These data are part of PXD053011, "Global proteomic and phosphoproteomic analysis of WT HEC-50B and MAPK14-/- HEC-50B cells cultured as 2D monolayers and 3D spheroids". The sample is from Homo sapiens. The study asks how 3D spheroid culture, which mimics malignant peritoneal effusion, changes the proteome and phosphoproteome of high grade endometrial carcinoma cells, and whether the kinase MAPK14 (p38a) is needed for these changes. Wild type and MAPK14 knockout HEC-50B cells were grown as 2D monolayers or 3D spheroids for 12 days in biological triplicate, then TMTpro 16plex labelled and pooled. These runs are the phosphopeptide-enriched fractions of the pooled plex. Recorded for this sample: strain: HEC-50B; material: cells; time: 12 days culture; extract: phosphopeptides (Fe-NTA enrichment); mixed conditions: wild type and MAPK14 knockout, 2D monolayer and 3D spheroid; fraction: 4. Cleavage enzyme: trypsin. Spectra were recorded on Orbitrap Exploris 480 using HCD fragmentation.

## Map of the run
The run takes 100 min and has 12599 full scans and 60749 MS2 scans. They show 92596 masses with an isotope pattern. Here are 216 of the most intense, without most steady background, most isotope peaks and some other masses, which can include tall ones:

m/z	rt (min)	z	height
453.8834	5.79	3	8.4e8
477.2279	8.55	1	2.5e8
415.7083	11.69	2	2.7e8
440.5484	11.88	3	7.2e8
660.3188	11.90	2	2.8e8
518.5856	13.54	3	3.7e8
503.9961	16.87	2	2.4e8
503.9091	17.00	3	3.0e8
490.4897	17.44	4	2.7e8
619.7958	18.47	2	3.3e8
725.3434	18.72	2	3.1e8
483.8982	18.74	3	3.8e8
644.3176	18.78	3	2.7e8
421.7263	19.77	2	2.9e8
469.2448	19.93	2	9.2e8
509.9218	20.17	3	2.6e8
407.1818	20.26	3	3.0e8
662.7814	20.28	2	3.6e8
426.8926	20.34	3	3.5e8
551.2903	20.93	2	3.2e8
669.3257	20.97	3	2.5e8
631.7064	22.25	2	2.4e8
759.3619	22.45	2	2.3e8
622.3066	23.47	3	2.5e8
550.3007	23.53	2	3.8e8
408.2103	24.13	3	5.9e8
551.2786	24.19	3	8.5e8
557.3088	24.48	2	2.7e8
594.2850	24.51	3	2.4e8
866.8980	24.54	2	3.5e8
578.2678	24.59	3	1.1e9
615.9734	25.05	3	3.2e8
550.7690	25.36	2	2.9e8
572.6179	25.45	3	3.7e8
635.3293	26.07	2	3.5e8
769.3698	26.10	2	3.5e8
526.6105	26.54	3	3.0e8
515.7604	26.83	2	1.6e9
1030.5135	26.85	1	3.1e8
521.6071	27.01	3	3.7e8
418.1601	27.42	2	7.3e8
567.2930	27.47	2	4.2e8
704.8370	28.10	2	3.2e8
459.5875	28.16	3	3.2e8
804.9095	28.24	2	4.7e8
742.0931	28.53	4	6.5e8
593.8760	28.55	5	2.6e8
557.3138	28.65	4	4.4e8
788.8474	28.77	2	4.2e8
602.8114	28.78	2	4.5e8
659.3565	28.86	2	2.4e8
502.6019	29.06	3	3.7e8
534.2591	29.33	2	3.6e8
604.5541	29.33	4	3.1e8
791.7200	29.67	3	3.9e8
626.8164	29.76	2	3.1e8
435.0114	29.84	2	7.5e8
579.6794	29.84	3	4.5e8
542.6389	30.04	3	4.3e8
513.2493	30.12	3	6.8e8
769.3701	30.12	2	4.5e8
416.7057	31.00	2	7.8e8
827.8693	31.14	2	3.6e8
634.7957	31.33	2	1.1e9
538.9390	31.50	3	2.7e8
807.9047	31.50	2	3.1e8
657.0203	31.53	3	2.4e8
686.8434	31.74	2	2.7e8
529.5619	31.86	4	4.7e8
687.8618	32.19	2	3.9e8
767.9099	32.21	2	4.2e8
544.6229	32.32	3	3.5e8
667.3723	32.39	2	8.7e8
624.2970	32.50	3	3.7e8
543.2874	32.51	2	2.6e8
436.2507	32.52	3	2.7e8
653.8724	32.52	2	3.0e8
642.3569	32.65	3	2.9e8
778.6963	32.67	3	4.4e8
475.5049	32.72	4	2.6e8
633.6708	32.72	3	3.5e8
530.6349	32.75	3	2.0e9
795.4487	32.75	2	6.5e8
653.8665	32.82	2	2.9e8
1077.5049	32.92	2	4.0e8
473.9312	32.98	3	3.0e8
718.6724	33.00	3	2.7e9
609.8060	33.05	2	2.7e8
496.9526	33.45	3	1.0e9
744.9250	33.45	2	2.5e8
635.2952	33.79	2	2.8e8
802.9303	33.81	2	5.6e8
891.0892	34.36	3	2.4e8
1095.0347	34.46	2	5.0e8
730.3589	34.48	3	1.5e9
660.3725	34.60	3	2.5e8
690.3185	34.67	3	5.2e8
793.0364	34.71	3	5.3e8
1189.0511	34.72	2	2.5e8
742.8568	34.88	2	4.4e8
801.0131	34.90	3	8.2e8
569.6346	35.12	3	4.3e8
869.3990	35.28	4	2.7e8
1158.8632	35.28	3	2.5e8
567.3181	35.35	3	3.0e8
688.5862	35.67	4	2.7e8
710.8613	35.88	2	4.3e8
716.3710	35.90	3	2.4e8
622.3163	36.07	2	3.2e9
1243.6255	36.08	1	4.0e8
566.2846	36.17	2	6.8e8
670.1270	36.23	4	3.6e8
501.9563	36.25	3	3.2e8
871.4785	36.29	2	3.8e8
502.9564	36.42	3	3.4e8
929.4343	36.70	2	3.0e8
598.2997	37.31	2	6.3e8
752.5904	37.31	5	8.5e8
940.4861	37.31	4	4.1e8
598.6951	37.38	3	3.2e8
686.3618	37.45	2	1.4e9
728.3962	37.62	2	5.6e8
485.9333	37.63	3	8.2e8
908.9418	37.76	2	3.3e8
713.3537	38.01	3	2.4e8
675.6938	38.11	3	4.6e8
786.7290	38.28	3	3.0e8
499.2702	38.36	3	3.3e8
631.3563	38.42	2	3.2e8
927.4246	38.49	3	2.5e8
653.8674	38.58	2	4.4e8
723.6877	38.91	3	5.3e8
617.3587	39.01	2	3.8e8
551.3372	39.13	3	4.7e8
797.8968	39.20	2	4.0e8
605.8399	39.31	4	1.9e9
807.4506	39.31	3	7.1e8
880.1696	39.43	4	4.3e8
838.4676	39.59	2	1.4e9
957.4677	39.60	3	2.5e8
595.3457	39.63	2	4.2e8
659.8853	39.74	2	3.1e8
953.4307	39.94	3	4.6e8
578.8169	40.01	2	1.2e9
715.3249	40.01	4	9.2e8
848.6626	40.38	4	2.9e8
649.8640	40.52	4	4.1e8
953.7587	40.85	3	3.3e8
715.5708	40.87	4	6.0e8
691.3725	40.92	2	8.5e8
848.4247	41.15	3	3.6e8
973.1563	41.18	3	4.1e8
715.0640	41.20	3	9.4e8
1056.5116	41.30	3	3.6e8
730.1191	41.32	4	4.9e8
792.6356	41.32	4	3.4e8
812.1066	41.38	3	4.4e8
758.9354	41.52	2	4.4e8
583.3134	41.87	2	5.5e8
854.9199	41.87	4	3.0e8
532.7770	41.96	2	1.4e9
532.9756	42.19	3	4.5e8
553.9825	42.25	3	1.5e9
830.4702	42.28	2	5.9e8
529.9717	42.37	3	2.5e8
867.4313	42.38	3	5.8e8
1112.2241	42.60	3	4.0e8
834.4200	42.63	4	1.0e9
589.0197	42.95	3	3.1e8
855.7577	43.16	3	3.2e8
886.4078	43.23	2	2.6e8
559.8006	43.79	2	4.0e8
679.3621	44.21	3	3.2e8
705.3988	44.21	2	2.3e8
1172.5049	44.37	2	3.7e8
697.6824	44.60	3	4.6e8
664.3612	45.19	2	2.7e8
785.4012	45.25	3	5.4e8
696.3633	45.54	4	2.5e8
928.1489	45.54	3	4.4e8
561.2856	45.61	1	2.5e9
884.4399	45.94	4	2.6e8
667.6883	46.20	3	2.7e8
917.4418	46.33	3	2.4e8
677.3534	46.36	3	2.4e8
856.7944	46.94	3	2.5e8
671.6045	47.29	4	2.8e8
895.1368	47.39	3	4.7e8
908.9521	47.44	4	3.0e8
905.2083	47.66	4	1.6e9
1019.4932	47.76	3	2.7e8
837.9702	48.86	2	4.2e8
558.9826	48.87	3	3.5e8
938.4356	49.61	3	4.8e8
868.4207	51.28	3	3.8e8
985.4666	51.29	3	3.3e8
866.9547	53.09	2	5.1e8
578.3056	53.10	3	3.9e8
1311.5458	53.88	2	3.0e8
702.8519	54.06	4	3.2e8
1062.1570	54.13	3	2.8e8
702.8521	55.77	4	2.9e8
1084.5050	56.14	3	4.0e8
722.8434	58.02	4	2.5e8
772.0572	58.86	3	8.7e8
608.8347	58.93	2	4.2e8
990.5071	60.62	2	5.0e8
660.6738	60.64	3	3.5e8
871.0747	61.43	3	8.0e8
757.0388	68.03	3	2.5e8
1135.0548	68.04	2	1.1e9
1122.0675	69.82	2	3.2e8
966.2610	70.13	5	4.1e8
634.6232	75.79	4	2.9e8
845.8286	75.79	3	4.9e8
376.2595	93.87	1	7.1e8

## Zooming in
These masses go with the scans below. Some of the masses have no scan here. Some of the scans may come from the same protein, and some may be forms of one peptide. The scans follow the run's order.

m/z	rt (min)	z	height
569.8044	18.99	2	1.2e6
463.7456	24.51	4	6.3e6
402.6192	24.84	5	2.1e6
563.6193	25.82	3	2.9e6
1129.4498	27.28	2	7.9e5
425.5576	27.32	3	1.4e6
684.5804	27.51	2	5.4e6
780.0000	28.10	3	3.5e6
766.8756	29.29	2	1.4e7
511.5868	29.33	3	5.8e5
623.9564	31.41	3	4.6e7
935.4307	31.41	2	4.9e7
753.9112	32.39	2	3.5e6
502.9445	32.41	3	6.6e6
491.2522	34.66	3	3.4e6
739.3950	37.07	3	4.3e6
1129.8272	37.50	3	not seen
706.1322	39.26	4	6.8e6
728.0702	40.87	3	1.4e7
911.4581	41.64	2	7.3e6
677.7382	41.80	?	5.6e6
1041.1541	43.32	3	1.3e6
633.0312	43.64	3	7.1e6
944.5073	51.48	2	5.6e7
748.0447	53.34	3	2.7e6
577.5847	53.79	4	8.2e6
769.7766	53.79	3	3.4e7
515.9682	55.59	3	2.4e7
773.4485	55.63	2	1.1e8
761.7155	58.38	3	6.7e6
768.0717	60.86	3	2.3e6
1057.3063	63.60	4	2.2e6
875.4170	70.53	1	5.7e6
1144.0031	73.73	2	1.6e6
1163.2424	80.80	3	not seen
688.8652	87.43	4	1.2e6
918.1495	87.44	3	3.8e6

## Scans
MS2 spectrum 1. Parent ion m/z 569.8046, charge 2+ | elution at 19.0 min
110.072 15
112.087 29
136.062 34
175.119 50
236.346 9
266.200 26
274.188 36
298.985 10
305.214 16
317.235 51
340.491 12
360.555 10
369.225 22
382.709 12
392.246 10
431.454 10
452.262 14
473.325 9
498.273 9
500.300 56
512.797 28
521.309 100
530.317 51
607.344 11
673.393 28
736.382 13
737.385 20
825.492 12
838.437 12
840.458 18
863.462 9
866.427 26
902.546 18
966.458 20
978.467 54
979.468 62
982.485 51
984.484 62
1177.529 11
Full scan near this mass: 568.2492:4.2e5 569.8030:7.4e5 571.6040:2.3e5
Likeliest peptide: (+304.21)-SSQEEVR
How sure: moderate
Protein: Heterogeneous nuclear ribonucleoprotein F (HNRNPF, P52597), if the peptide is right
Annotated peaks:
175.119,y1
274.188,y2
112.087,imm R-NH3
305.214,intact tag
736.382,b4
607.344,b3
392.246,b1

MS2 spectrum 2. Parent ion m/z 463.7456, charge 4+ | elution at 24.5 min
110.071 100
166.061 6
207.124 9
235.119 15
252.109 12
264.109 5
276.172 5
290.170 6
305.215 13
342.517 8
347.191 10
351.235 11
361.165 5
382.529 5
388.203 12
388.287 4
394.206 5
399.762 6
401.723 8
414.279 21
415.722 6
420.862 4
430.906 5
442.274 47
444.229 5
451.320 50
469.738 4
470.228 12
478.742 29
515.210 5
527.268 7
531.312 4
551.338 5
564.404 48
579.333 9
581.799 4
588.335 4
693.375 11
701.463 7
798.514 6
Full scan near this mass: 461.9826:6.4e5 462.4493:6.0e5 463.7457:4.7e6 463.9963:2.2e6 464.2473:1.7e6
Likeliest peptide: (+304.21)-HHNHGS(+79.97)PHLK(+304.21)
How sure: very high
Protein: Cyclin-L1 (CCNL1, Q9UK58)
Annotated peaks:
110.071,imm H
451.320,y1
564.404,y2
442.274,b1
478.742,b6-H3PO4(2+)
414.279,a1
235.119,PH internal
305.215,intact tag
252.109,HN internal
351.235,y3(2+)
693.375,b3
347.191,b3(2+)
207.124,PH-CO internal
579.333,b2
701.463,y3
527.268,b7-H3PO4(2+)
399.762,y4(2+)
290.170,b2(2+)
798.514,y4
415.722,b4(2+)
551.338,a2
444.229,b5(2+)
531.312,y7-H3PO4(2+)
588.335,y8-H3PO4(2+)

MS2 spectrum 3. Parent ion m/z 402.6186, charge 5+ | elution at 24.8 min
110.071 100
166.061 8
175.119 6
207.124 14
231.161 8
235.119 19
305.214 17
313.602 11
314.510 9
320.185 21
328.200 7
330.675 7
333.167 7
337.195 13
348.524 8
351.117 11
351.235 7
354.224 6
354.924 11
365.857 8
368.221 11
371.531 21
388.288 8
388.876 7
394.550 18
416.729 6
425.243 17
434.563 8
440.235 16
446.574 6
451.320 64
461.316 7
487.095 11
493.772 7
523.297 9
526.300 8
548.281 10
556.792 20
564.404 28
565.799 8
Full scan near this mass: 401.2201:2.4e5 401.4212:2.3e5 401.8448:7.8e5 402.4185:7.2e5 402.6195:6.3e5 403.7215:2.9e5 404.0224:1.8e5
Likeliest peptide: (+304.21)-RHHNHGS(+79.97)PHLK(+304.21) selected as M+1
How sure: very high
Protein: Cyclin-L1 (CCNL1, Q9UK58)
Annotated peaks:
110.071,imm H
451.320,y1
564.404,y2
556.792,b7-H3PO4(2+)
235.119,PH internal
425.243,b4(2+)
305.214,intact tag
207.124,PH-CO internal
368.221,b3(2+)
348.524,b6(3+)
231.161,b1(2+)
493.772,b5(2+)
351.235,y3(2+)
461.316,b1
416.729,b4-NH3(2+)

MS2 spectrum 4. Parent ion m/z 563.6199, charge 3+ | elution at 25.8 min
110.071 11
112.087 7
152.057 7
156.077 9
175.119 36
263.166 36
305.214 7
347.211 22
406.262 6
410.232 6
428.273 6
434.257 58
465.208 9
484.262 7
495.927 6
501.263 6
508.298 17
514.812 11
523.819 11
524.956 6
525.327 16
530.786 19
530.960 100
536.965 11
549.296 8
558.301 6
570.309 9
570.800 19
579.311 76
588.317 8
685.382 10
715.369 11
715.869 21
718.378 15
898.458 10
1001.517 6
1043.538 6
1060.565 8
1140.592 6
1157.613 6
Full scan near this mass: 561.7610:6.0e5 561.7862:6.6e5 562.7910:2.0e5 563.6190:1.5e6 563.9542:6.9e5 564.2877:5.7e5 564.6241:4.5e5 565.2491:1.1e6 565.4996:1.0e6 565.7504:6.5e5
Likeliest peptide: (+304.21)-EPPGSGS(+79.97)PAPPRR
How sure: high
Protein: G patch domain-containing protein 8 (GPATCH8, Q9UKJ3)
Annotated peaks:
530.960,precursor-H3PO4(3+)
579.311,y12-H3PO4(2+)
434.257,b1
175.119,y1
263.166,y4(2+)
347.211,y6(2+)
530.786,y11-H3PO4(2+)
508.298,y4-NH3
525.327,y4
898.458,b7-H3PO4
685.382,b4
1060.565,y11-H3PO4
305.214,intact tag
112.087,imm R-NH3
410.232,y8-H3PO4(2+)
1157.613,y12-H3PO4
428.273,y3
406.262,a1

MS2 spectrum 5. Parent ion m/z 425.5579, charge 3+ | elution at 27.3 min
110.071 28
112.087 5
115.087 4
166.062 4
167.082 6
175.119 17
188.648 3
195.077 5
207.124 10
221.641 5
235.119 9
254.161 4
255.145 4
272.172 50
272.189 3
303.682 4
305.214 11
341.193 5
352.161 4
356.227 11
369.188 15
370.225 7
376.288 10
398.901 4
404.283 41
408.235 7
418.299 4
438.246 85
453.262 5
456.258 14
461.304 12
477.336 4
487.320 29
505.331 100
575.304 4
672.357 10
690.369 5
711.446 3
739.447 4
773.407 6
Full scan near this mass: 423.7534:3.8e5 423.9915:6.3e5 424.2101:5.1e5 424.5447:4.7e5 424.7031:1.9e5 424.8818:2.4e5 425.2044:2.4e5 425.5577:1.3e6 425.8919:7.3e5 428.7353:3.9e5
Likeliest peptide: (+304.21)-VTPHPS(+79.97)PR
How sure: very high
Protein: Serine/threonine-protein kinase BRSK2 (BRSK2, Q8IWQ3)
Annotated peaks:
505.331,b2
438.246,y4-H3PO4
272.172,y2
404.283,b1
487.320,b2-H2O
110.071,imm H
175.119,y1
305.214,intact tag
672.357,y6-H3PO4
376.288,a1
207.124,PH-CO internal
235.119,PH internal
370.225,b4(2+)
773.407,y7-H3PO4
341.193,y3-H3PO4
112.087,imm R-NH3
453.262,b6-H3PO4(2+)
255.145,y2-NH3
739.447,b4
575.304,y5-H3PO4
477.336,a2
254.161,y2-H2O
711.446,a4

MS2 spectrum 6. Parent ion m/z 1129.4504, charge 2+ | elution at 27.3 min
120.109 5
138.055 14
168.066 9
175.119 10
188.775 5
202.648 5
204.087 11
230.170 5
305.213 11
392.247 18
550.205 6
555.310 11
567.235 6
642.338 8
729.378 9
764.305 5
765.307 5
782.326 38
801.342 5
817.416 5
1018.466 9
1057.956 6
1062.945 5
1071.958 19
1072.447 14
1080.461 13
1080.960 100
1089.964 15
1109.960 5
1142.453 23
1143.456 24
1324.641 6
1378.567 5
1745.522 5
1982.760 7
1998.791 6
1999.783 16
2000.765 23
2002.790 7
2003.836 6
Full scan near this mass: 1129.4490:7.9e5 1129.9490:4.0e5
Likeliest peptide: (+304.21)-SYSSSSDASSDQSC(+57.02)YS(+79.97)R
How sure: moderate
Could also be: (+304.21)-SYSSSSDASSDQS(+79.97)C(+57.02)YSR [very low]
Protein: G patch domain-containing protein 8 (GPATCH8, Q9UKJ3)
Annotated peaks (top candidate):
782.326,y6-H3PO4
1143.456,y10-H3PO4 iso1
1142.453,y10-H3PO4
392.247,b1
1080.461,precursor-H3PO4(2+)
555.310,b2
305.213,intact tag
175.119,y1
1018.466,b7
729.378,b4
642.338,b3
567.235,y4-H3PO4

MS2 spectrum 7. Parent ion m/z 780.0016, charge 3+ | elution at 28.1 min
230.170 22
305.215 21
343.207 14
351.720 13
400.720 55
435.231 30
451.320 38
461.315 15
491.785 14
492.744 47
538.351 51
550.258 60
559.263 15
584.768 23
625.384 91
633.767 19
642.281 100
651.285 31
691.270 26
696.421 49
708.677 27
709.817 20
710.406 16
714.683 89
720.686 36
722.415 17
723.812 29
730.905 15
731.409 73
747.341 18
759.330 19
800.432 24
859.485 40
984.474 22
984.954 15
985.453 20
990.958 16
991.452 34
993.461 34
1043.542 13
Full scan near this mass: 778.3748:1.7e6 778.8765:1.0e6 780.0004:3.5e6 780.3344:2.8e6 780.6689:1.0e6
Likeliest peptide: (+304.21)-RSHDS(+79.97)DDS(+79.97)DYASSK(+304.21)
How sure: very high
Protein: G patch domain-containing protein 8 (GPATCH8, Q9UKJ3)
Annotated peaks:
625.384,y3
550.258,b7-H3PO4(2+)
400.720,b4(2+)
538.351,y2
696.421,y4
492.744,b6-H3PO4(2+)
859.485,y5
451.320,y1
435.231,b5-H3PO4(2+)
691.270,b9-H3PO4(2+)
800.432,b4
984.474,b6-H3PO4
305.215,intact tag
747.341,precursor-H3PO4(3+)
461.315,b1
343.207,b3(2+)
1043.542,y7-H3PO4

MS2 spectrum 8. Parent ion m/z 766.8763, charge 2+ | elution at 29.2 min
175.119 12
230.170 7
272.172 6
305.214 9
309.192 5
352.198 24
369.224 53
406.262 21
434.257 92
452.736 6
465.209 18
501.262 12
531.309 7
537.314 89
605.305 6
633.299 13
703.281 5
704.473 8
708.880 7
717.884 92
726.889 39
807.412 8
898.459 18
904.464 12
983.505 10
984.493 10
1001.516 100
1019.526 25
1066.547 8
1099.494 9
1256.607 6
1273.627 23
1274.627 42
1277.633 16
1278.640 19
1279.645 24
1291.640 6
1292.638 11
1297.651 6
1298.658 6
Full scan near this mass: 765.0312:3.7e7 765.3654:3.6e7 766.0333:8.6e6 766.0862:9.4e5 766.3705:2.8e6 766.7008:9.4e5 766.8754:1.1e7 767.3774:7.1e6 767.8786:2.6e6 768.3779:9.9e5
Against scan 4, this peptide measures about 156.10 Da lighter. The peaks in common include that scan's b1 and y1. Moved by the same mass: scan 4's y3 to 272.172 (y2 here), y4 to 369.224 (y3 here).
Likeliest peptide: (+304.21)-EPPGSGS(+79.97)PAPPR
How sure: high
Could also be: (+304.21)-EPPGS(+79.97)GSPAPPR [very low]
Protein: G patch domain-containing protein 8 (GPATCH8, Q9UKJ3)
Annotated peaks (top candidate):
1001.516,y11-H3PO4
434.257,b1
717.884,precursor-H3PO4(2+)
537.314,y5
369.224,y3
352.198,y3-NH3
406.262,a1
898.459,b7-H3PO4
501.262,y11-H3PO4(2+)
904.464,y10-H3PO4
175.119,y1
1099.494,y11
305.214,intact tag
807.412,y9-H3PO4
1066.547,b9-H3PO4
531.309,b2
272.172,y2
452.736,y10-H3PO4(2+)

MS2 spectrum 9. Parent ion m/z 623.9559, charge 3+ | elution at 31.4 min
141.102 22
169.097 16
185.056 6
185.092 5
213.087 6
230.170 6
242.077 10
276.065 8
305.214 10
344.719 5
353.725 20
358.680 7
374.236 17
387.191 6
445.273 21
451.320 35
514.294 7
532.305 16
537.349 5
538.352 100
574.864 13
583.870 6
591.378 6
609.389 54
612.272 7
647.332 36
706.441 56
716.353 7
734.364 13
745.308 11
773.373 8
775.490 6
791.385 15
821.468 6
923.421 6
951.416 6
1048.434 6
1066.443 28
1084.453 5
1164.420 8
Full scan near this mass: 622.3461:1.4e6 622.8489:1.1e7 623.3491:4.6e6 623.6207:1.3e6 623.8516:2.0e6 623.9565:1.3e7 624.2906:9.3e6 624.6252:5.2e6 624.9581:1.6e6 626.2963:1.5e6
Likeliest peptide: (+304.21)-S(+79.97)ASDSGC(+57.02)DPASK(+304.21)
How sure: very high
Protein: Lysine-specific demethylase 3B (KDM3B, Q7LBC6)
Annotated peaks:
538.352,y2
706.441,y4
609.389,y3
647.332,b4-H3PO4
451.320,y1
1066.443,b8-H3PO4
141.102,PA-CO internal
445.273,b2-H3PO4
353.725,y4(2+)
169.097,PA internal
532.305,b3-H3PO4
791.385,b6-H3PO4
734.364,b5-H3PO4
745.308,b4
305.214,intact tag
276.065,C(+57.02)D internal
1164.420,b8
612.272,b3-H2O
821.468,y5
591.378,y3-H2O
213.087,DP internal
951.416,b7-H3PO4
185.092,DP-CO internal
344.719,y4-H2O(2+)

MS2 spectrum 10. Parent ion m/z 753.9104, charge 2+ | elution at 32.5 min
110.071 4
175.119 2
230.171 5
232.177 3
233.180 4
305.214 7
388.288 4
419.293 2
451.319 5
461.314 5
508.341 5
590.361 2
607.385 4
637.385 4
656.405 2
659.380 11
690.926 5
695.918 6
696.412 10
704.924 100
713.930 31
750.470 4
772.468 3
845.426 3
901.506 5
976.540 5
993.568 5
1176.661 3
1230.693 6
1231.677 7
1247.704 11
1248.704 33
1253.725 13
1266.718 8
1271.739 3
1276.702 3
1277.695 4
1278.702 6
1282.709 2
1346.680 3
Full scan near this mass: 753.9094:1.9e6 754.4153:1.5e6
Likeliest peptide: (+304.21)-RES(+79.97)IEGK(+304.21)
How sure: very high
Protein: Lysine-specific demethylase 3B (KDM3B, Q7LBC6)
Annotated peaks:
704.924,precursor-H3PO4(2+)
659.380,b3-H3PO4
305.214,intact tag
451.319,y1
508.341,y2
901.506,b5-H3PO4
461.314,b1
750.470,y4
637.385,y3
772.468,b4-H3PO4
590.361,b2

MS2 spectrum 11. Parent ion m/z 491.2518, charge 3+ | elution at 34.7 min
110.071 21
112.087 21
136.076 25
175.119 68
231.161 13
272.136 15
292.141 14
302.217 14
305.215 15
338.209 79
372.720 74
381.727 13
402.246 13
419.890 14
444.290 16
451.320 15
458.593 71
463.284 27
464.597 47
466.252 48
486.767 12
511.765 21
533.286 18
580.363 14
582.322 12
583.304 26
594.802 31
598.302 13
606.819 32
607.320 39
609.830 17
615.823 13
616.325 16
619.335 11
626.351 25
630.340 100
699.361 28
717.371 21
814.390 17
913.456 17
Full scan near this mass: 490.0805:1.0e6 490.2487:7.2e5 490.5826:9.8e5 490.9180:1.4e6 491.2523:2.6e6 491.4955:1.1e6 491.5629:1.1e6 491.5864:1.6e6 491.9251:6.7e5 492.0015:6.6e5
Likeliest peptide: (+304.21)-RVDS(+79.97)PMLNR
How sure: very high
Protein: Serine/threonine-protein kinase BRSK2 (BRSK2, Q8IWQ3)
Annotated peaks:
630.340,y5
338.209,b3(2+)
372.720,b4-H3PO4(2+)
458.593,precursor-H3PO4(3+)
175.119,y1
699.361,y6-H3PO4
112.087,imm R-NH3
533.286,y4
814.390,y7-H3PO4
913.456,y8-H3PO4
272.136,y2-NH3
305.215,intact tag
402.246,y3
231.161,b1(2+)
486.767,b6-H3PO4(2+)

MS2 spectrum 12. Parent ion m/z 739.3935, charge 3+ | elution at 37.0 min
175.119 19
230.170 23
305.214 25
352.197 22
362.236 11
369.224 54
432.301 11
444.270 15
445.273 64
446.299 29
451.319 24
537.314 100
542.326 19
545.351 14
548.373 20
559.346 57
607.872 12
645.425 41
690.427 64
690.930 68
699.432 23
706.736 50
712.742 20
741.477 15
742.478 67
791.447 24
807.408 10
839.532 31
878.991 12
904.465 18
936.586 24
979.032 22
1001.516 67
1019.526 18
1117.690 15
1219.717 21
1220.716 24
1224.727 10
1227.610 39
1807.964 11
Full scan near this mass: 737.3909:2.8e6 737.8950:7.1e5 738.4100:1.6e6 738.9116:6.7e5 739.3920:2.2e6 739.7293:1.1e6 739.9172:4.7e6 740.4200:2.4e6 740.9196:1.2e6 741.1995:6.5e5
Compared with scan 8, this peptide measures about 683.42 Da heavier. Shared peaks include that scan's y1, y3 and y5. Shifted by that mass: that scan's b1 to 1117.690 (b5 here).
Likeliest peptide: (+304.21)-GPK(+304.21)PEPPGSGS(+79.97)PAPPR
How sure: high
Could also be: (+304.21)-GPK(+304.21)PEPPGS(+79.97)GSPAPPR [very low]
Protein: G patch domain-containing protein 8 (GPATCH8, Q9UKJ3)
Annotated peaks (top candidate):
537.314,y5
1001.516,y11-H3PO4
559.346,b5(2+)
369.224,y3
706.736,precursor-H3PO4(3+)
1227.610,y13-H3PO4
446.299,b3(2+)
305.214,intact tag
791.447,b11-H3PO4(2+)
352.197,y3-NH3
175.119,y1
904.465,y10-H3PO4
1117.690,b5
607.872,b6(2+)
878.991,y15-H3PO4(2+)
362.236,b1
807.408,y9-H3PO4

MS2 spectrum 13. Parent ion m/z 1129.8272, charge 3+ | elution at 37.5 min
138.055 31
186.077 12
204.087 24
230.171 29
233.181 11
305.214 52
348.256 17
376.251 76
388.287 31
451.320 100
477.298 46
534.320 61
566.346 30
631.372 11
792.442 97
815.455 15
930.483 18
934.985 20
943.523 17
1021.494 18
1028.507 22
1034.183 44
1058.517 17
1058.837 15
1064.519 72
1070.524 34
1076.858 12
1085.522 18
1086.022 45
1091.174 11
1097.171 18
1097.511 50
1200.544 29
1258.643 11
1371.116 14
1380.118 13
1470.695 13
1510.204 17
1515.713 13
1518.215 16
Likeliest peptide: (+304.21)-ATGPPSQNSNIGTGRGS(+79.97)EGDC(+57.02)S(+79.97)PEDK(+304.21) selected as M+1
How sure: low
Could also be: (+304.21)-ATGPPSQNSNIGT(+79.97)GRGSEGDC(+57.02)S(+79.97)PEDK(+304.21) selected as M+1 [very low]; (+304.21)-ATGPPSQNSN(+0.98)IGTGRGS(+79.97)EGDC(+57.02)S(+79.97)PEDK(+304.21) [very low]; (+304.21)-ATGPPSQN(+0.98)SNIGTGRGS(+79.97)EGDC(+57.02)S(+79.97)PEDK(+304.21) [very low]
Protein: G patch domain-containing protein 8 (GPATCH8, Q9UKJ3), if the peptide is right
Annotated peaks (top candidate):
451.320,y1
792.442,y4
376.251,b1
534.320,b3
305.214,intact tag
477.298,b2
1086.022,b20-H3PO4(2+) iso1
566.346,y2
934.985,b17-H3PO4(2+)
1021.494,y6-H3PO4
1085.522,b20-H3PO4(2+)
348.256,a1
943.523,b7
815.455,b6
631.372,b4
1258.643,b10

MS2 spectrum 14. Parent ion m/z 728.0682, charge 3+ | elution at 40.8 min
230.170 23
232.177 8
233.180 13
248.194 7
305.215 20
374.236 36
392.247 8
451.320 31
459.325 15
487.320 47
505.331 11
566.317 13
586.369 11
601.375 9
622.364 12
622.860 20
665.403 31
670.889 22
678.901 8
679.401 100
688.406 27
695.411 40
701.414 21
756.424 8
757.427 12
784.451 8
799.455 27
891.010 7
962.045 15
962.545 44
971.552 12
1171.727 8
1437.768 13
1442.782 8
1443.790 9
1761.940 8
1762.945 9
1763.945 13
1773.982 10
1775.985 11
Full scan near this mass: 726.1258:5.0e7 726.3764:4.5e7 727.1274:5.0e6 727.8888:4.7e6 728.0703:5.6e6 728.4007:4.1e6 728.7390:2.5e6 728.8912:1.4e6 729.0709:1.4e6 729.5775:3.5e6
Likeliest peptide: (+304.21)-S(+79.97)LPAEEGSSGK(+304.21)K(+304.21)
How sure: high
Protein: G patch domain-containing protein 8 (GPATCH8, Q9UKJ3)
Annotated peaks:
487.320,b2-H3PO4
695.411,precursor-H3PO4(3+)
451.320,y1
799.455,y10(2+)
305.215,intact tag
505.331,y4-H2O(2+)
586.369,y6(2+)
784.451,b5-H3PO4
1171.727,y6

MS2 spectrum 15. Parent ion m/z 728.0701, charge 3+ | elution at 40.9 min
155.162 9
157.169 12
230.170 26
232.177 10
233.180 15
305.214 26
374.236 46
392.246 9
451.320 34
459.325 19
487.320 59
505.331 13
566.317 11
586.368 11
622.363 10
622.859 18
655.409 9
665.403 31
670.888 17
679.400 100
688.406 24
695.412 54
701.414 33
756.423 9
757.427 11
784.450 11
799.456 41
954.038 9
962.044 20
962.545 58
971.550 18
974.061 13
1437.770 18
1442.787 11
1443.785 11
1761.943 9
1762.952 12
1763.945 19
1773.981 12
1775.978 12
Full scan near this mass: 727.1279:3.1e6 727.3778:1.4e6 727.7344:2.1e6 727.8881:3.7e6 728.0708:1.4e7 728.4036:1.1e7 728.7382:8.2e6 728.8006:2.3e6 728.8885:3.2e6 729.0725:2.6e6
Same precursor as scan 14 and at about the same time. Recurring here: scan 14's y1, y6(2+) and y10(2+).
Likeliest peptide: (+304.21)-S(+79.97)LPAEEGSSGK(+304.21)K(+304.21)
How sure: high
Protein: G patch domain-containing protein 8 (GPATCH8, Q9UKJ3)
Annotated peaks:
487.320,b2-H3PO4
695.412,precursor-H3PO4(3+)
799.456,y10(2+)
451.320,y1
305.214,intact tag
505.331,y4-H2O(2+)
586.368,y6(2+)
784.450,b5-H3PO4
655.409,b4-H3PO4

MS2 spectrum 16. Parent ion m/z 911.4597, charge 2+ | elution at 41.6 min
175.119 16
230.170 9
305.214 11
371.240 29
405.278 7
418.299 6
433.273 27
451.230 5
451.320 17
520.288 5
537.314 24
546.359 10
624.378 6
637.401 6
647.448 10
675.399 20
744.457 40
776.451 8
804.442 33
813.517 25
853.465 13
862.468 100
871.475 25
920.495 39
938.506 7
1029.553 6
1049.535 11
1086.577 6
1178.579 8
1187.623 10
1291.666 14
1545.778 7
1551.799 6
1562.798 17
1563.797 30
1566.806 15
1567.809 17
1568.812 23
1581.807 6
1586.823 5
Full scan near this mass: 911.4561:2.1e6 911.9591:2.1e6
Likeliest peptide: (+304.21)-QLEEPGAGTPS(+79.97)PVR
How sure: very high
Protein: Putative methyltransferase NSUN5C (NSUN5P2, Q63ZY6) (or a close relative)
Annotated peaks:
862.468,precursor-H3PO4(2+)
920.495,y10-H3PO4
804.442,b4
371.240,y3
433.273,b1
537.314,y5-H3PO4
675.399,b3
175.119,y1
1291.666,y13-H3PO4
305.214,intact tag
1049.535,y11-H3PO4
546.359,b2
1187.623,b9
1178.579,y12-H3PO4
776.451,a4
405.278,a1
1029.553,b7
1086.577,b8

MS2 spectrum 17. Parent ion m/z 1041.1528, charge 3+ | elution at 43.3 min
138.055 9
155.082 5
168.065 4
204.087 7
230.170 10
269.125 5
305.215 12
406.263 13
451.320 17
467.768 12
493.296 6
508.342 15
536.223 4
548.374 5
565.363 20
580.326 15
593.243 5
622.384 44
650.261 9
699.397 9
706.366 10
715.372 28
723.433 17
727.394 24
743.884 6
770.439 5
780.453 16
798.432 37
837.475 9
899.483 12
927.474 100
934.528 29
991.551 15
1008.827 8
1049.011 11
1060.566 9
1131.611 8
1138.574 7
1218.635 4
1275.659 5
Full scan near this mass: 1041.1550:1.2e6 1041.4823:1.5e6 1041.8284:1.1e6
Likeliest peptide: (+304.21)-TSSFAEPGGGGGGGGGGPGGSAS(+79.97)GPGGTGGGK(+304.21)
How sure: high
Protein: Glycogen synthase kinase-3 alpha (GSK3A, P49840)
Annotated peaks:
927.474,b6
622.384,y4
798.432,b5
934.528,y8
715.372,y15-H3PO4(2+)
727.394,b4
565.363,y3
723.433,y5
451.320,y1
780.453,y6
991.551,y9
580.326,b3
508.342,y2
406.263,b1
899.483,a6
467.768,y8(2+)
305.215,intact tag
1049.011,y26-H3PO4(2+)
837.475,y7
699.397,a4
1060.566,y10-H3PO4
1131.611,y11-H3PO4
1138.574,b9
493.296,b2
743.884,y16-H3PO4(2+)
269.125,PGGG internal
770.439,a5
1275.659,y13-H3PO4
155.082,PG internal
1218.635,y12-H3PO4

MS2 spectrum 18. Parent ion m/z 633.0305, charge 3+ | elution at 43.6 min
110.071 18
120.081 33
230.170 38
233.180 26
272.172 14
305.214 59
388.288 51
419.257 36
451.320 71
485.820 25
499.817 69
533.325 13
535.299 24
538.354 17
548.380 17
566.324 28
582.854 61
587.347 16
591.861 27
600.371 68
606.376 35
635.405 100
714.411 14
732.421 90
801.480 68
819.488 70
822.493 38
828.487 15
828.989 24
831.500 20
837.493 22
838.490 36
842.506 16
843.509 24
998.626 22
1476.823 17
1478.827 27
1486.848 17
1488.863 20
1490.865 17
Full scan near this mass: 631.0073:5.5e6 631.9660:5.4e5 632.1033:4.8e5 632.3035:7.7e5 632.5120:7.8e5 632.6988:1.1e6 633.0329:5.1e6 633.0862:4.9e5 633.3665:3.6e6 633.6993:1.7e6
Likeliest peptide: (+304.21)-NFK(+304.21)PS(+79.97)PSK(+304.21)
How sure: very high
Protein: Fanconi anemia group J protein (BRIP1, Q9BX63)
Annotated peaks:
635.405,y3
451.320,y1
499.817,b3(2+)
600.371,precursor-H3PO4(3+)
801.480,y5-H3PO4
582.854,b5-H3PO4(2+)
305.214,intact tag
419.257,b1
120.081,imm F
566.324,b2
1478.827,y7
998.626,b3
538.354,y2

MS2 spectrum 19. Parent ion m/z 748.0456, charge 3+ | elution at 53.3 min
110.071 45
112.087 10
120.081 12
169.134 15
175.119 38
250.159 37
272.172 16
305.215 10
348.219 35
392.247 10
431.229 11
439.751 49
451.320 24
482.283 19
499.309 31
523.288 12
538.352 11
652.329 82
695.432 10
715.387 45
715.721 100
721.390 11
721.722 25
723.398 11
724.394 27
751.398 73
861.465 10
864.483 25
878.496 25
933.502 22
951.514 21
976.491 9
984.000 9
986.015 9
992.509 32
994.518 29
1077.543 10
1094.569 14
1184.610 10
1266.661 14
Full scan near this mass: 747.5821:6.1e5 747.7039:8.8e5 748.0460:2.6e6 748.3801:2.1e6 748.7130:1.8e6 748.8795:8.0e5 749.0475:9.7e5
Likeliest peptide: (+304.21)-SMEVLSVTDGGS(+79.97)PVPARR
How sure: very high
Protein: Serine/threonine-protein kinase BRSK2 (BRSK2, Q8IWQ3)
Annotated peaks:
715.721,precursor-H3PO4(3+) iso1
652.329,b3
751.398,b4
439.751,y9-H3PO4(2+)
715.387,precursor-H3PO4(3+)
175.119,y1
250.159,y4(2+)
348.219,y6(2+)
499.309,y4
878.496,y9-H3PO4
864.483,b5
933.502,b6-H2O
951.514,b6
482.283,y4-NH3
1266.661,b9
1094.569,y11-H3PO4
523.288,b2
112.087,imm R-NH3
392.247,b1
695.432,y6
305.215,intact tag

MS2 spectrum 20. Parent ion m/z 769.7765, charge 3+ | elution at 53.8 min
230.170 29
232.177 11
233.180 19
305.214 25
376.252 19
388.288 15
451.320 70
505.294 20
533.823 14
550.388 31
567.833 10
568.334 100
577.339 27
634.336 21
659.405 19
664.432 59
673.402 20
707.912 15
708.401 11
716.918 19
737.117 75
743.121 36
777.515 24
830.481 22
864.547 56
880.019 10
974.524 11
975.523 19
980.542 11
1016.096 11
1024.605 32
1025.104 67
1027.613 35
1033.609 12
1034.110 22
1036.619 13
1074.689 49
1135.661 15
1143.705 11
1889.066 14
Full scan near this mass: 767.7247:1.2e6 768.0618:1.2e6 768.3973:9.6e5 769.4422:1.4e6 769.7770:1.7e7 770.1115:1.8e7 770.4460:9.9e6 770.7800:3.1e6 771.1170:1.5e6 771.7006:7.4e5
Likeliest peptide: (+304.21)-AEEK(+304.21)S(+79.97)PISINVK(+304.21)
How sure: very high
Protein: Cyclin-L1 (CCNL1, Q9UK58)
Annotated peaks:
568.334,b5-H3PO4(2+)
737.117,precursor-H3PO4(3+)
451.320,y1
664.432,y3
864.547,y5
1074.689,y7
550.388,y2
305.214,intact tag
777.515,y4
830.481,b10-H3PO4(2+)
634.336,b3
673.402,b7-H3PO4(2+)
505.294,b2
376.252,b1
716.918,b8-H3PO4(2+)
1135.661,b5-H3PO4
533.823,b4(2+)
1143.705,y8-H3PO4
880.019,b11-H3PO4(2+)

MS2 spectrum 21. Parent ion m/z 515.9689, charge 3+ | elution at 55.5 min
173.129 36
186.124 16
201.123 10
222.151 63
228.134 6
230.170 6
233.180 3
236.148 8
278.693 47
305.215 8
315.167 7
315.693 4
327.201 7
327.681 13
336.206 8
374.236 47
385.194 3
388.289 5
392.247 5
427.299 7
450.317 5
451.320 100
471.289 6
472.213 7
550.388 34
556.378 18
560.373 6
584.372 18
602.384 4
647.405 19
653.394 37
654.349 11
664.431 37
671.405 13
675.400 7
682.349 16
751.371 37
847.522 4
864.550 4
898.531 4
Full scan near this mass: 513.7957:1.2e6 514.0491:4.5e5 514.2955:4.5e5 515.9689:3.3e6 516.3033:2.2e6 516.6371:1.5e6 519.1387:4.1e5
Against scan 20, this peptide measures about 761.42 Da lighter. Recurring here: scan 20's y1, y2, y3 and y5.
Likeliest peptide: (+304.21)-S(+79.97)PISINVK(+304.21)
How sure: very high
Protein: Cyclin-L1 (CCNL1, Q9UK58)
Annotated peaks:
451.320,y1
664.431,y3
751.371,b4-H2O
173.129,IS-CO internal
550.388,y2
647.405,y3-NH3
584.372,b3-H3PO4
682.349,b3
671.405,b4-H3PO4
654.349,a3
201.123,IS internal
305.215,intact tag
327.201,INV internal
472.213,b1
315.167,SIN internal
228.134,IN internal
471.289,b2-H3PO4
898.531,b6-H3PO4
847.522,y5-NH3
864.550,y5

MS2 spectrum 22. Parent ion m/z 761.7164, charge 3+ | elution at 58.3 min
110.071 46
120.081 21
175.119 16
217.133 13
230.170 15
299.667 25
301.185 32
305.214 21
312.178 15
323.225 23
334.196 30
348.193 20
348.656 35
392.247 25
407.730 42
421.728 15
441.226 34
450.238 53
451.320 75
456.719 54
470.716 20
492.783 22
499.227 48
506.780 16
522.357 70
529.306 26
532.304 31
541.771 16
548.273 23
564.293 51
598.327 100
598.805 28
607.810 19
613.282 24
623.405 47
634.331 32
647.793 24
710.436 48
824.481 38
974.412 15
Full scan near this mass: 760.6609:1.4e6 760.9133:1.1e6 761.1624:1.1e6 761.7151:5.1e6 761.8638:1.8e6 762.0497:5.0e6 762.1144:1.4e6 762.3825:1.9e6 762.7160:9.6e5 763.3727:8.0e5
Likeliest peptide: (+304.21)-SHS(+79.97)PFGLDSFNSTAK(+304.21)
How sure: very high
Protein: Lysine-specific demethylase 3B (KDM3B, Q7LBC6)
Annotated peaks:
598.327,b3-H3PO4
451.320,y1
522.357,y2
450.238,b6-H3PO4(2+)
564.293,b8-H3PO4(2+)
499.227,b6(2+)
710.436,y4
623.405,y3
110.071,imm H
824.481,y5
348.656,b3(2+)
529.306,b2
299.667,b3-H3PO4(2+)
392.247,b1
647.793,b9-H2O(2+)
613.282,b8(2+)
305.214,intact tag
120.081,imm F
348.193,b4-H3PO4(2+)
470.716,b5(2+)
607.810,b9-H3PO4(2+)
506.780,b7-H3PO4(2+)
421.728,b5-H3PO4(2+)

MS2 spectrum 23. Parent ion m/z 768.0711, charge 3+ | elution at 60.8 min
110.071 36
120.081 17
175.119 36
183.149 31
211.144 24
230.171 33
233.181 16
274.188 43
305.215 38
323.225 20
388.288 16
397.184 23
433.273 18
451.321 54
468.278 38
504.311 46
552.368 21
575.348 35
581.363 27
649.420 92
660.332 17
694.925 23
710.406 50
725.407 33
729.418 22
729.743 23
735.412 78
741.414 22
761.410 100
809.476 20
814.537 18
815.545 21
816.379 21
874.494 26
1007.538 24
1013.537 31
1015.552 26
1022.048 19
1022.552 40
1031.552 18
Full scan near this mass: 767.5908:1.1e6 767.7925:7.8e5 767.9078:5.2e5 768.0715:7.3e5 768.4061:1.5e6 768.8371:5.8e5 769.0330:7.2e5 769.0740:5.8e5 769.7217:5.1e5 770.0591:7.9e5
Likeliest peptide: (+304.21)-YIEVFK(+304.21)SS(+79.97)QEEVR
How sure: moderate
Could also be: (+304.21)-YIEVFK(+304.21)S(+79.97)SQEEVR [very low]
Protein: Heterogeneous nuclear ribonucleoprotein F (HNRNPF, P52597)
Annotated peaks (top candidate):
735.412,precursor-H3PO4(3+)
710.406,b3
274.188,y2
468.278,b1
305.215,intact tag
175.119,y1
581.363,b2
1015.552,b12-H3PO4(2+)
694.925,b6(2+)
816.379,y7-H3PO4
809.476,b4
120.081,imm F
660.332,y5

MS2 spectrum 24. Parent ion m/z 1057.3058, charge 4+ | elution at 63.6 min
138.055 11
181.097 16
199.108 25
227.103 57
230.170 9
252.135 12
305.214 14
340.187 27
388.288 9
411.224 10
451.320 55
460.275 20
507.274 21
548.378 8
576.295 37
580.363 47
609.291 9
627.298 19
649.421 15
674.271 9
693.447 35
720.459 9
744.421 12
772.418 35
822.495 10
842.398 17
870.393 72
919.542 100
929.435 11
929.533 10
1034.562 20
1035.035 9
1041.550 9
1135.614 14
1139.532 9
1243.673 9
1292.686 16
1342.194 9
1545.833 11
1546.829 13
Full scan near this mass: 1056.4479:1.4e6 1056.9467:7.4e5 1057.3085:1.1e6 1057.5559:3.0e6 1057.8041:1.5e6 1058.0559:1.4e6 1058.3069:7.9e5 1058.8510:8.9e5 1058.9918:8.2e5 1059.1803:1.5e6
Likeliest peptide: (+304.21)-SDS(+79.97)PVPTAPTSGGPK(+304.21)PSTASAVPELATDPELEK(+304.21)
How sure: high
Protein: N(6)-adenosine-methyltransferase catalytic subunit METTL3 (METTL3, Q86U44)
Annotated peaks:
919.542,y5
870.393,b5
227.103,PE internal
451.320,y1
580.363,y2
576.295,b3-H3PO4
772.418,b5-H3PO4
693.447,y3
340.187,PEL internal
199.108,PT internal
507.274,b2
1034.562,y6
460.275,y5(2+)
627.298,PELATD internal
842.398,a5
181.097,PT-H2O internal
305.214,intact tag
1135.614,y7
1546.829,y11 iso1
1545.833,y11
822.495,y4
411.224,PELA internal
1139.532,b8
1041.550,b8-H3PO4
674.271,b3

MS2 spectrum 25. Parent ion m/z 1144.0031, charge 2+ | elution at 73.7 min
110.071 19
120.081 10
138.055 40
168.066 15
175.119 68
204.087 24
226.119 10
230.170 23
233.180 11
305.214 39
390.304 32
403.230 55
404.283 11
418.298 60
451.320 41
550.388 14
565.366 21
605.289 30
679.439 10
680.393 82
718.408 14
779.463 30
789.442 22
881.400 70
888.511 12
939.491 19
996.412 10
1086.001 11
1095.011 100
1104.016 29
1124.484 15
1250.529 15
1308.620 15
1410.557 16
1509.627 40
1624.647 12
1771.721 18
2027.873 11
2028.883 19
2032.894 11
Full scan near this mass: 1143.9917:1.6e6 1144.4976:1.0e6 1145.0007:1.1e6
Likeliest peptide: (+304.21)-LFDVC(+57.02)GS(+79.97)QDFESDLDR
How sure: very high
Protein: DNA repair protein RAD50 (RAD50, Q92878)
Annotated peaks:
1095.011,precursor-H3PO4(2+)
680.393,b3
881.400,y7
175.119,y1
418.298,b1
403.230,y3
1509.627,y13-H3PO4
305.214,intact tag
390.304,a1
605.289,y5
779.463,b4
565.366,b2
939.491,b5
1771.721,y15-H3PO4
1410.557,y12-H3PO4
1308.620,b9-H3PO4
1250.529,y11-H3PO4
1124.484,y9
1624.647,y14-H3PO4
120.081,imm F

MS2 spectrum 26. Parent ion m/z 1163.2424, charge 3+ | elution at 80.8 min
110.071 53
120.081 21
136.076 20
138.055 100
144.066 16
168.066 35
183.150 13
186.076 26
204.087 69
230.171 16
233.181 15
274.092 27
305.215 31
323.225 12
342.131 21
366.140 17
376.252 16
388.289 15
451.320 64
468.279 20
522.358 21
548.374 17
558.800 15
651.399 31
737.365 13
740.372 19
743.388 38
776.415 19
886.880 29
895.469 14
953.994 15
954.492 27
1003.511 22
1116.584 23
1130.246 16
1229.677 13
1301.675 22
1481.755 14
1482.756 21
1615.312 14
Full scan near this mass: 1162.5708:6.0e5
Likeliest peptide: (+304.21)-YSTSPYLLEAASHLS(+79.97)PENFVEDEAK(+304.21) selected as M+2
How sure: moderate
Could also be: (+304.21)-YSTSPYLLEAAS(+79.97)HLSPENFVEDEAK(+304.21) selected as M+2 [very low]
Protein: Fanconi anemia group J protein (BRIP1, Q9BX63)
Annotated peaks (top candidate):
451.320,y1
110.071,imm H
743.388,b4
305.215,intact tag
651.399,y3
954.492,b15-H3PO4(2+) iso1
1116.584,b7
1003.511,b6
1482.756,y10 iso1
522.358,y2
120.081,imm F
468.279,b1
136.076,imm Y
953.994,b15-H3PO4(2+)
1481.755,y10
895.469,y5
1229.677,b8

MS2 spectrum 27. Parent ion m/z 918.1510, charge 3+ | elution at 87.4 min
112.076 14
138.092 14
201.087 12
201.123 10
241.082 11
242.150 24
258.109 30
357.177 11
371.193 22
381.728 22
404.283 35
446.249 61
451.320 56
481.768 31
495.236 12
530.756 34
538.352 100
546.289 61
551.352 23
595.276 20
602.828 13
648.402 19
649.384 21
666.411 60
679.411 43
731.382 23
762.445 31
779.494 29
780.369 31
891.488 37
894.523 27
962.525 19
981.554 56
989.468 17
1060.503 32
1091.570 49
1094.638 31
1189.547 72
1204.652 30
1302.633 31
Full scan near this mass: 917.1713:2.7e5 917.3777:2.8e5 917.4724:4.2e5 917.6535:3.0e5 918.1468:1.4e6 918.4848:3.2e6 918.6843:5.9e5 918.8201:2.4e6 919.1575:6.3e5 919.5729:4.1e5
Likeliest peptide: (+304.21)-VFQT(+79.97)EAELQEVISDLQSK(+304.21)
How sure: very high
Protein: DNA repair protein RAD50 (RAD50, Q92878)
Annotated peaks:
538.352,y2
1189.547,b7
666.411,y3
981.554,y6
451.320,y1
1091.570,b7-H3PO4
679.411,b3
891.488,b5-H3PO4
404.283,b1
1060.503,b6
1302.633,b8
762.445,b4-H3PO4
1094.638,y7
258.109,QE internal
1204.652,b8-H3PO4
779.494,y4
894.523,y5
242.150,LQ internal
551.352,b2
371.193,ELQ internal
649.384,y3-NH3
962.525,b6-H3PO4
648.402,y3-H2O
989.468,b5
201.087,EA internal
357.177,QEV internal
201.123,IS internal

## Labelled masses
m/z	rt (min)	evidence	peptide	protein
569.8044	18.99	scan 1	(+304.21)-SSQEEVR (uncertain)	HNRNPF, if the peptide is right
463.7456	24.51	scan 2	(+304.21)-HHNHGS(+79.97)PHLK(+304.21)	CCNL1
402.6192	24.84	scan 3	(+304.21)-RHHNHGS(+79.97)PHLK(+304.21) selected as M+1	CCNL1
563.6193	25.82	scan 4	(+304.21)-EPPGSGS(+79.97)PAPPRR	GPATCH8
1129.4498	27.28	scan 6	(+304.21)-SYSSSSDASSDQSC(+57.02)YS(+79.97)R (site uncertain)	GPATCH8
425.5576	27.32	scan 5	(+304.21)-VTPHPS(+79.97)PR	BRSK2
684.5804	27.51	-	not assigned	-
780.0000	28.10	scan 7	(+304.21)-RSHDS(+79.97)DDS(+79.97)DYASSK(+304.21)	GPATCH8
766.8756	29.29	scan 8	(+304.21)-EPPGSGS(+79.97)PAPPR (site uncertain)	GPATCH8
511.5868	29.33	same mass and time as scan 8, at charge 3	(+304.21)-EPPGSGS(+79.97)PAPPR (site uncertain)	GPATCH8
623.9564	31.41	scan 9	(+304.21)-S(+79.97)ASDSGC(+57.02)DPASK(+304.21)	KDM3B
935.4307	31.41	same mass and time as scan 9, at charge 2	(+304.21)-S(+79.97)ASDSGC(+57.02)DPASK(+304.21)	KDM3B
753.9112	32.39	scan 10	(+304.21)-RES(+79.97)IEGK(+304.21)	KDM3B
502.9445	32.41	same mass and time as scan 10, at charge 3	(+304.21)-RES(+79.97)IEGK(+304.21)	KDM3B
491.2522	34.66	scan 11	(+304.21)-RVDS(+79.97)PMLNR	BRSK2
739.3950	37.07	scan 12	(+304.21)-GPK(+304.21)PEPPGSGS(+79.97)PAPPR (site uncertain)	GPATCH8
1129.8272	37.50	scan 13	(+304.21)-ATGPPSQNSNIGTGRGS(+79.97)EGDC(+57.02)S(+79.97)PEDK(+304.21) selected as M+1 (uncertain)	GPATCH8, if the peptide is right
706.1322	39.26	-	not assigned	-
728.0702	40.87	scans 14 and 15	(+304.21)-S(+79.97)LPAEEGSSGK(+304.21)K(+304.21)	GPATCH8
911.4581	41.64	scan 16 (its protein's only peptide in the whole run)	(+304.21)-QLEEPGAGTPS(+79.97)PVR	NSUN5P2 (or a close relative) (rests on one peptide)
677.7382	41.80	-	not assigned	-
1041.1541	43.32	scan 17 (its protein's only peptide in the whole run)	(+304.21)-TSSFAEPGGGGGGGGGGPGGSAS(+79.97)GPGGTGGGK(+304.21)	GSK3A (rests on one peptide)
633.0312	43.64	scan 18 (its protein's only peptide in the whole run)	(+304.21)-NFK(+304.21)PS(+79.97)PSK(+304.21)	BRIP1 (rests on one peptide)
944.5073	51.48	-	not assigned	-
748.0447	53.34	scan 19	(+304.21)-SMEVLSVTDGGS(+79.97)PVPARR	BRSK2
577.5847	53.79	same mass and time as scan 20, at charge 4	(+304.21)-AEEK(+304.21)S(+79.97)PISINVK(+304.21)	CCNL1
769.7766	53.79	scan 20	(+304.21)-AEEK(+304.21)S(+79.97)PISINVK(+304.21)	CCNL1
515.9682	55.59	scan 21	(+304.21)-S(+79.97)PISINVK(+304.21)	CCNL1
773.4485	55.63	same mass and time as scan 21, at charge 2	(+304.21)-S(+79.97)PISINVK(+304.21)	CCNL1
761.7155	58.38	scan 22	(+304.21)-SHS(+79.97)PFGLDSFNSTAK(+304.21)	KDM3B
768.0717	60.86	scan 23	(+304.21)-YIEVFK(+304.21)SS(+79.97)QEEVR (site uncertain)	HNRNPF
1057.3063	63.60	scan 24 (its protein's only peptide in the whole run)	(+304.21)-SDS(+79.97)PVPTAPTSGGPK(+304.21)PSTASAVPELATDPELEK(+304.21)	METTL3 (rests on one peptide)
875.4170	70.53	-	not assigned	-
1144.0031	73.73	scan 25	(+304.21)-LFDVC(+57.02)GS(+79.97)QDFESDLDR	RAD50
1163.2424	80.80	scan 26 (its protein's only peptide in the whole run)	(+304.21)-YSTSPYLLEAASHLS(+79.97)PENFVEDEAK(+304.21) selected as M+2 (site uncertain)	BRIP1 (rests on one peptide)
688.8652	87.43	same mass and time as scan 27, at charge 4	(+304.21)-VFQT(+79.97)EAELQEVISDLQSK(+304.21)	RAD50
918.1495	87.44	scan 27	(+304.21)-VFQT(+79.97)EAELQEVISDLQSK(+304.21)	RAD50

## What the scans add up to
- Scans 2, 3, 20 and 21: 4 peptides of Cyclin-L1 (CCNL1, Q9UK58). These scans cover residues 348-359 and 439-449 of its 526 residues.
- Scans 4, 6, 7, 8, 12, 14 and 15: 6 peptides of G patch domain-containing protein 8 (GPATCH8, Q9UKJ3). These scans cover residues 730-746, 758-769, 869-885 and 907-920 of its 1502 residues. Scan 13 may belong here too.
- Scans 5, 11 and 19: 3 peptides of Serine/threonine-protein kinase BRSK2 (BRSK2, Q8IWQ3). These scans cover residues 364-372, 382-399 and 430-437 of its 736 residues.
- Scans 9, 10 and 22: 3 peptides of Lysine-specific demethylase 3B (KDM3B, Q7LBC6). These scans cover residues 276-282, 289-300 and 1251-1265 of its 1761 residues.
- Scans 18 and 26: 2 peptides of Fanconi anemia group J protein (BRIP1, Q9BX63). These scans cover residues 916-940 and 1233-1240 of its 1249 residues.
- Scans 25 and 27: 2 peptides of DNA repair protein RAD50 (RAD50, Q92878). These scans cover residues 629-644 and 687-704 of its 1312 residues.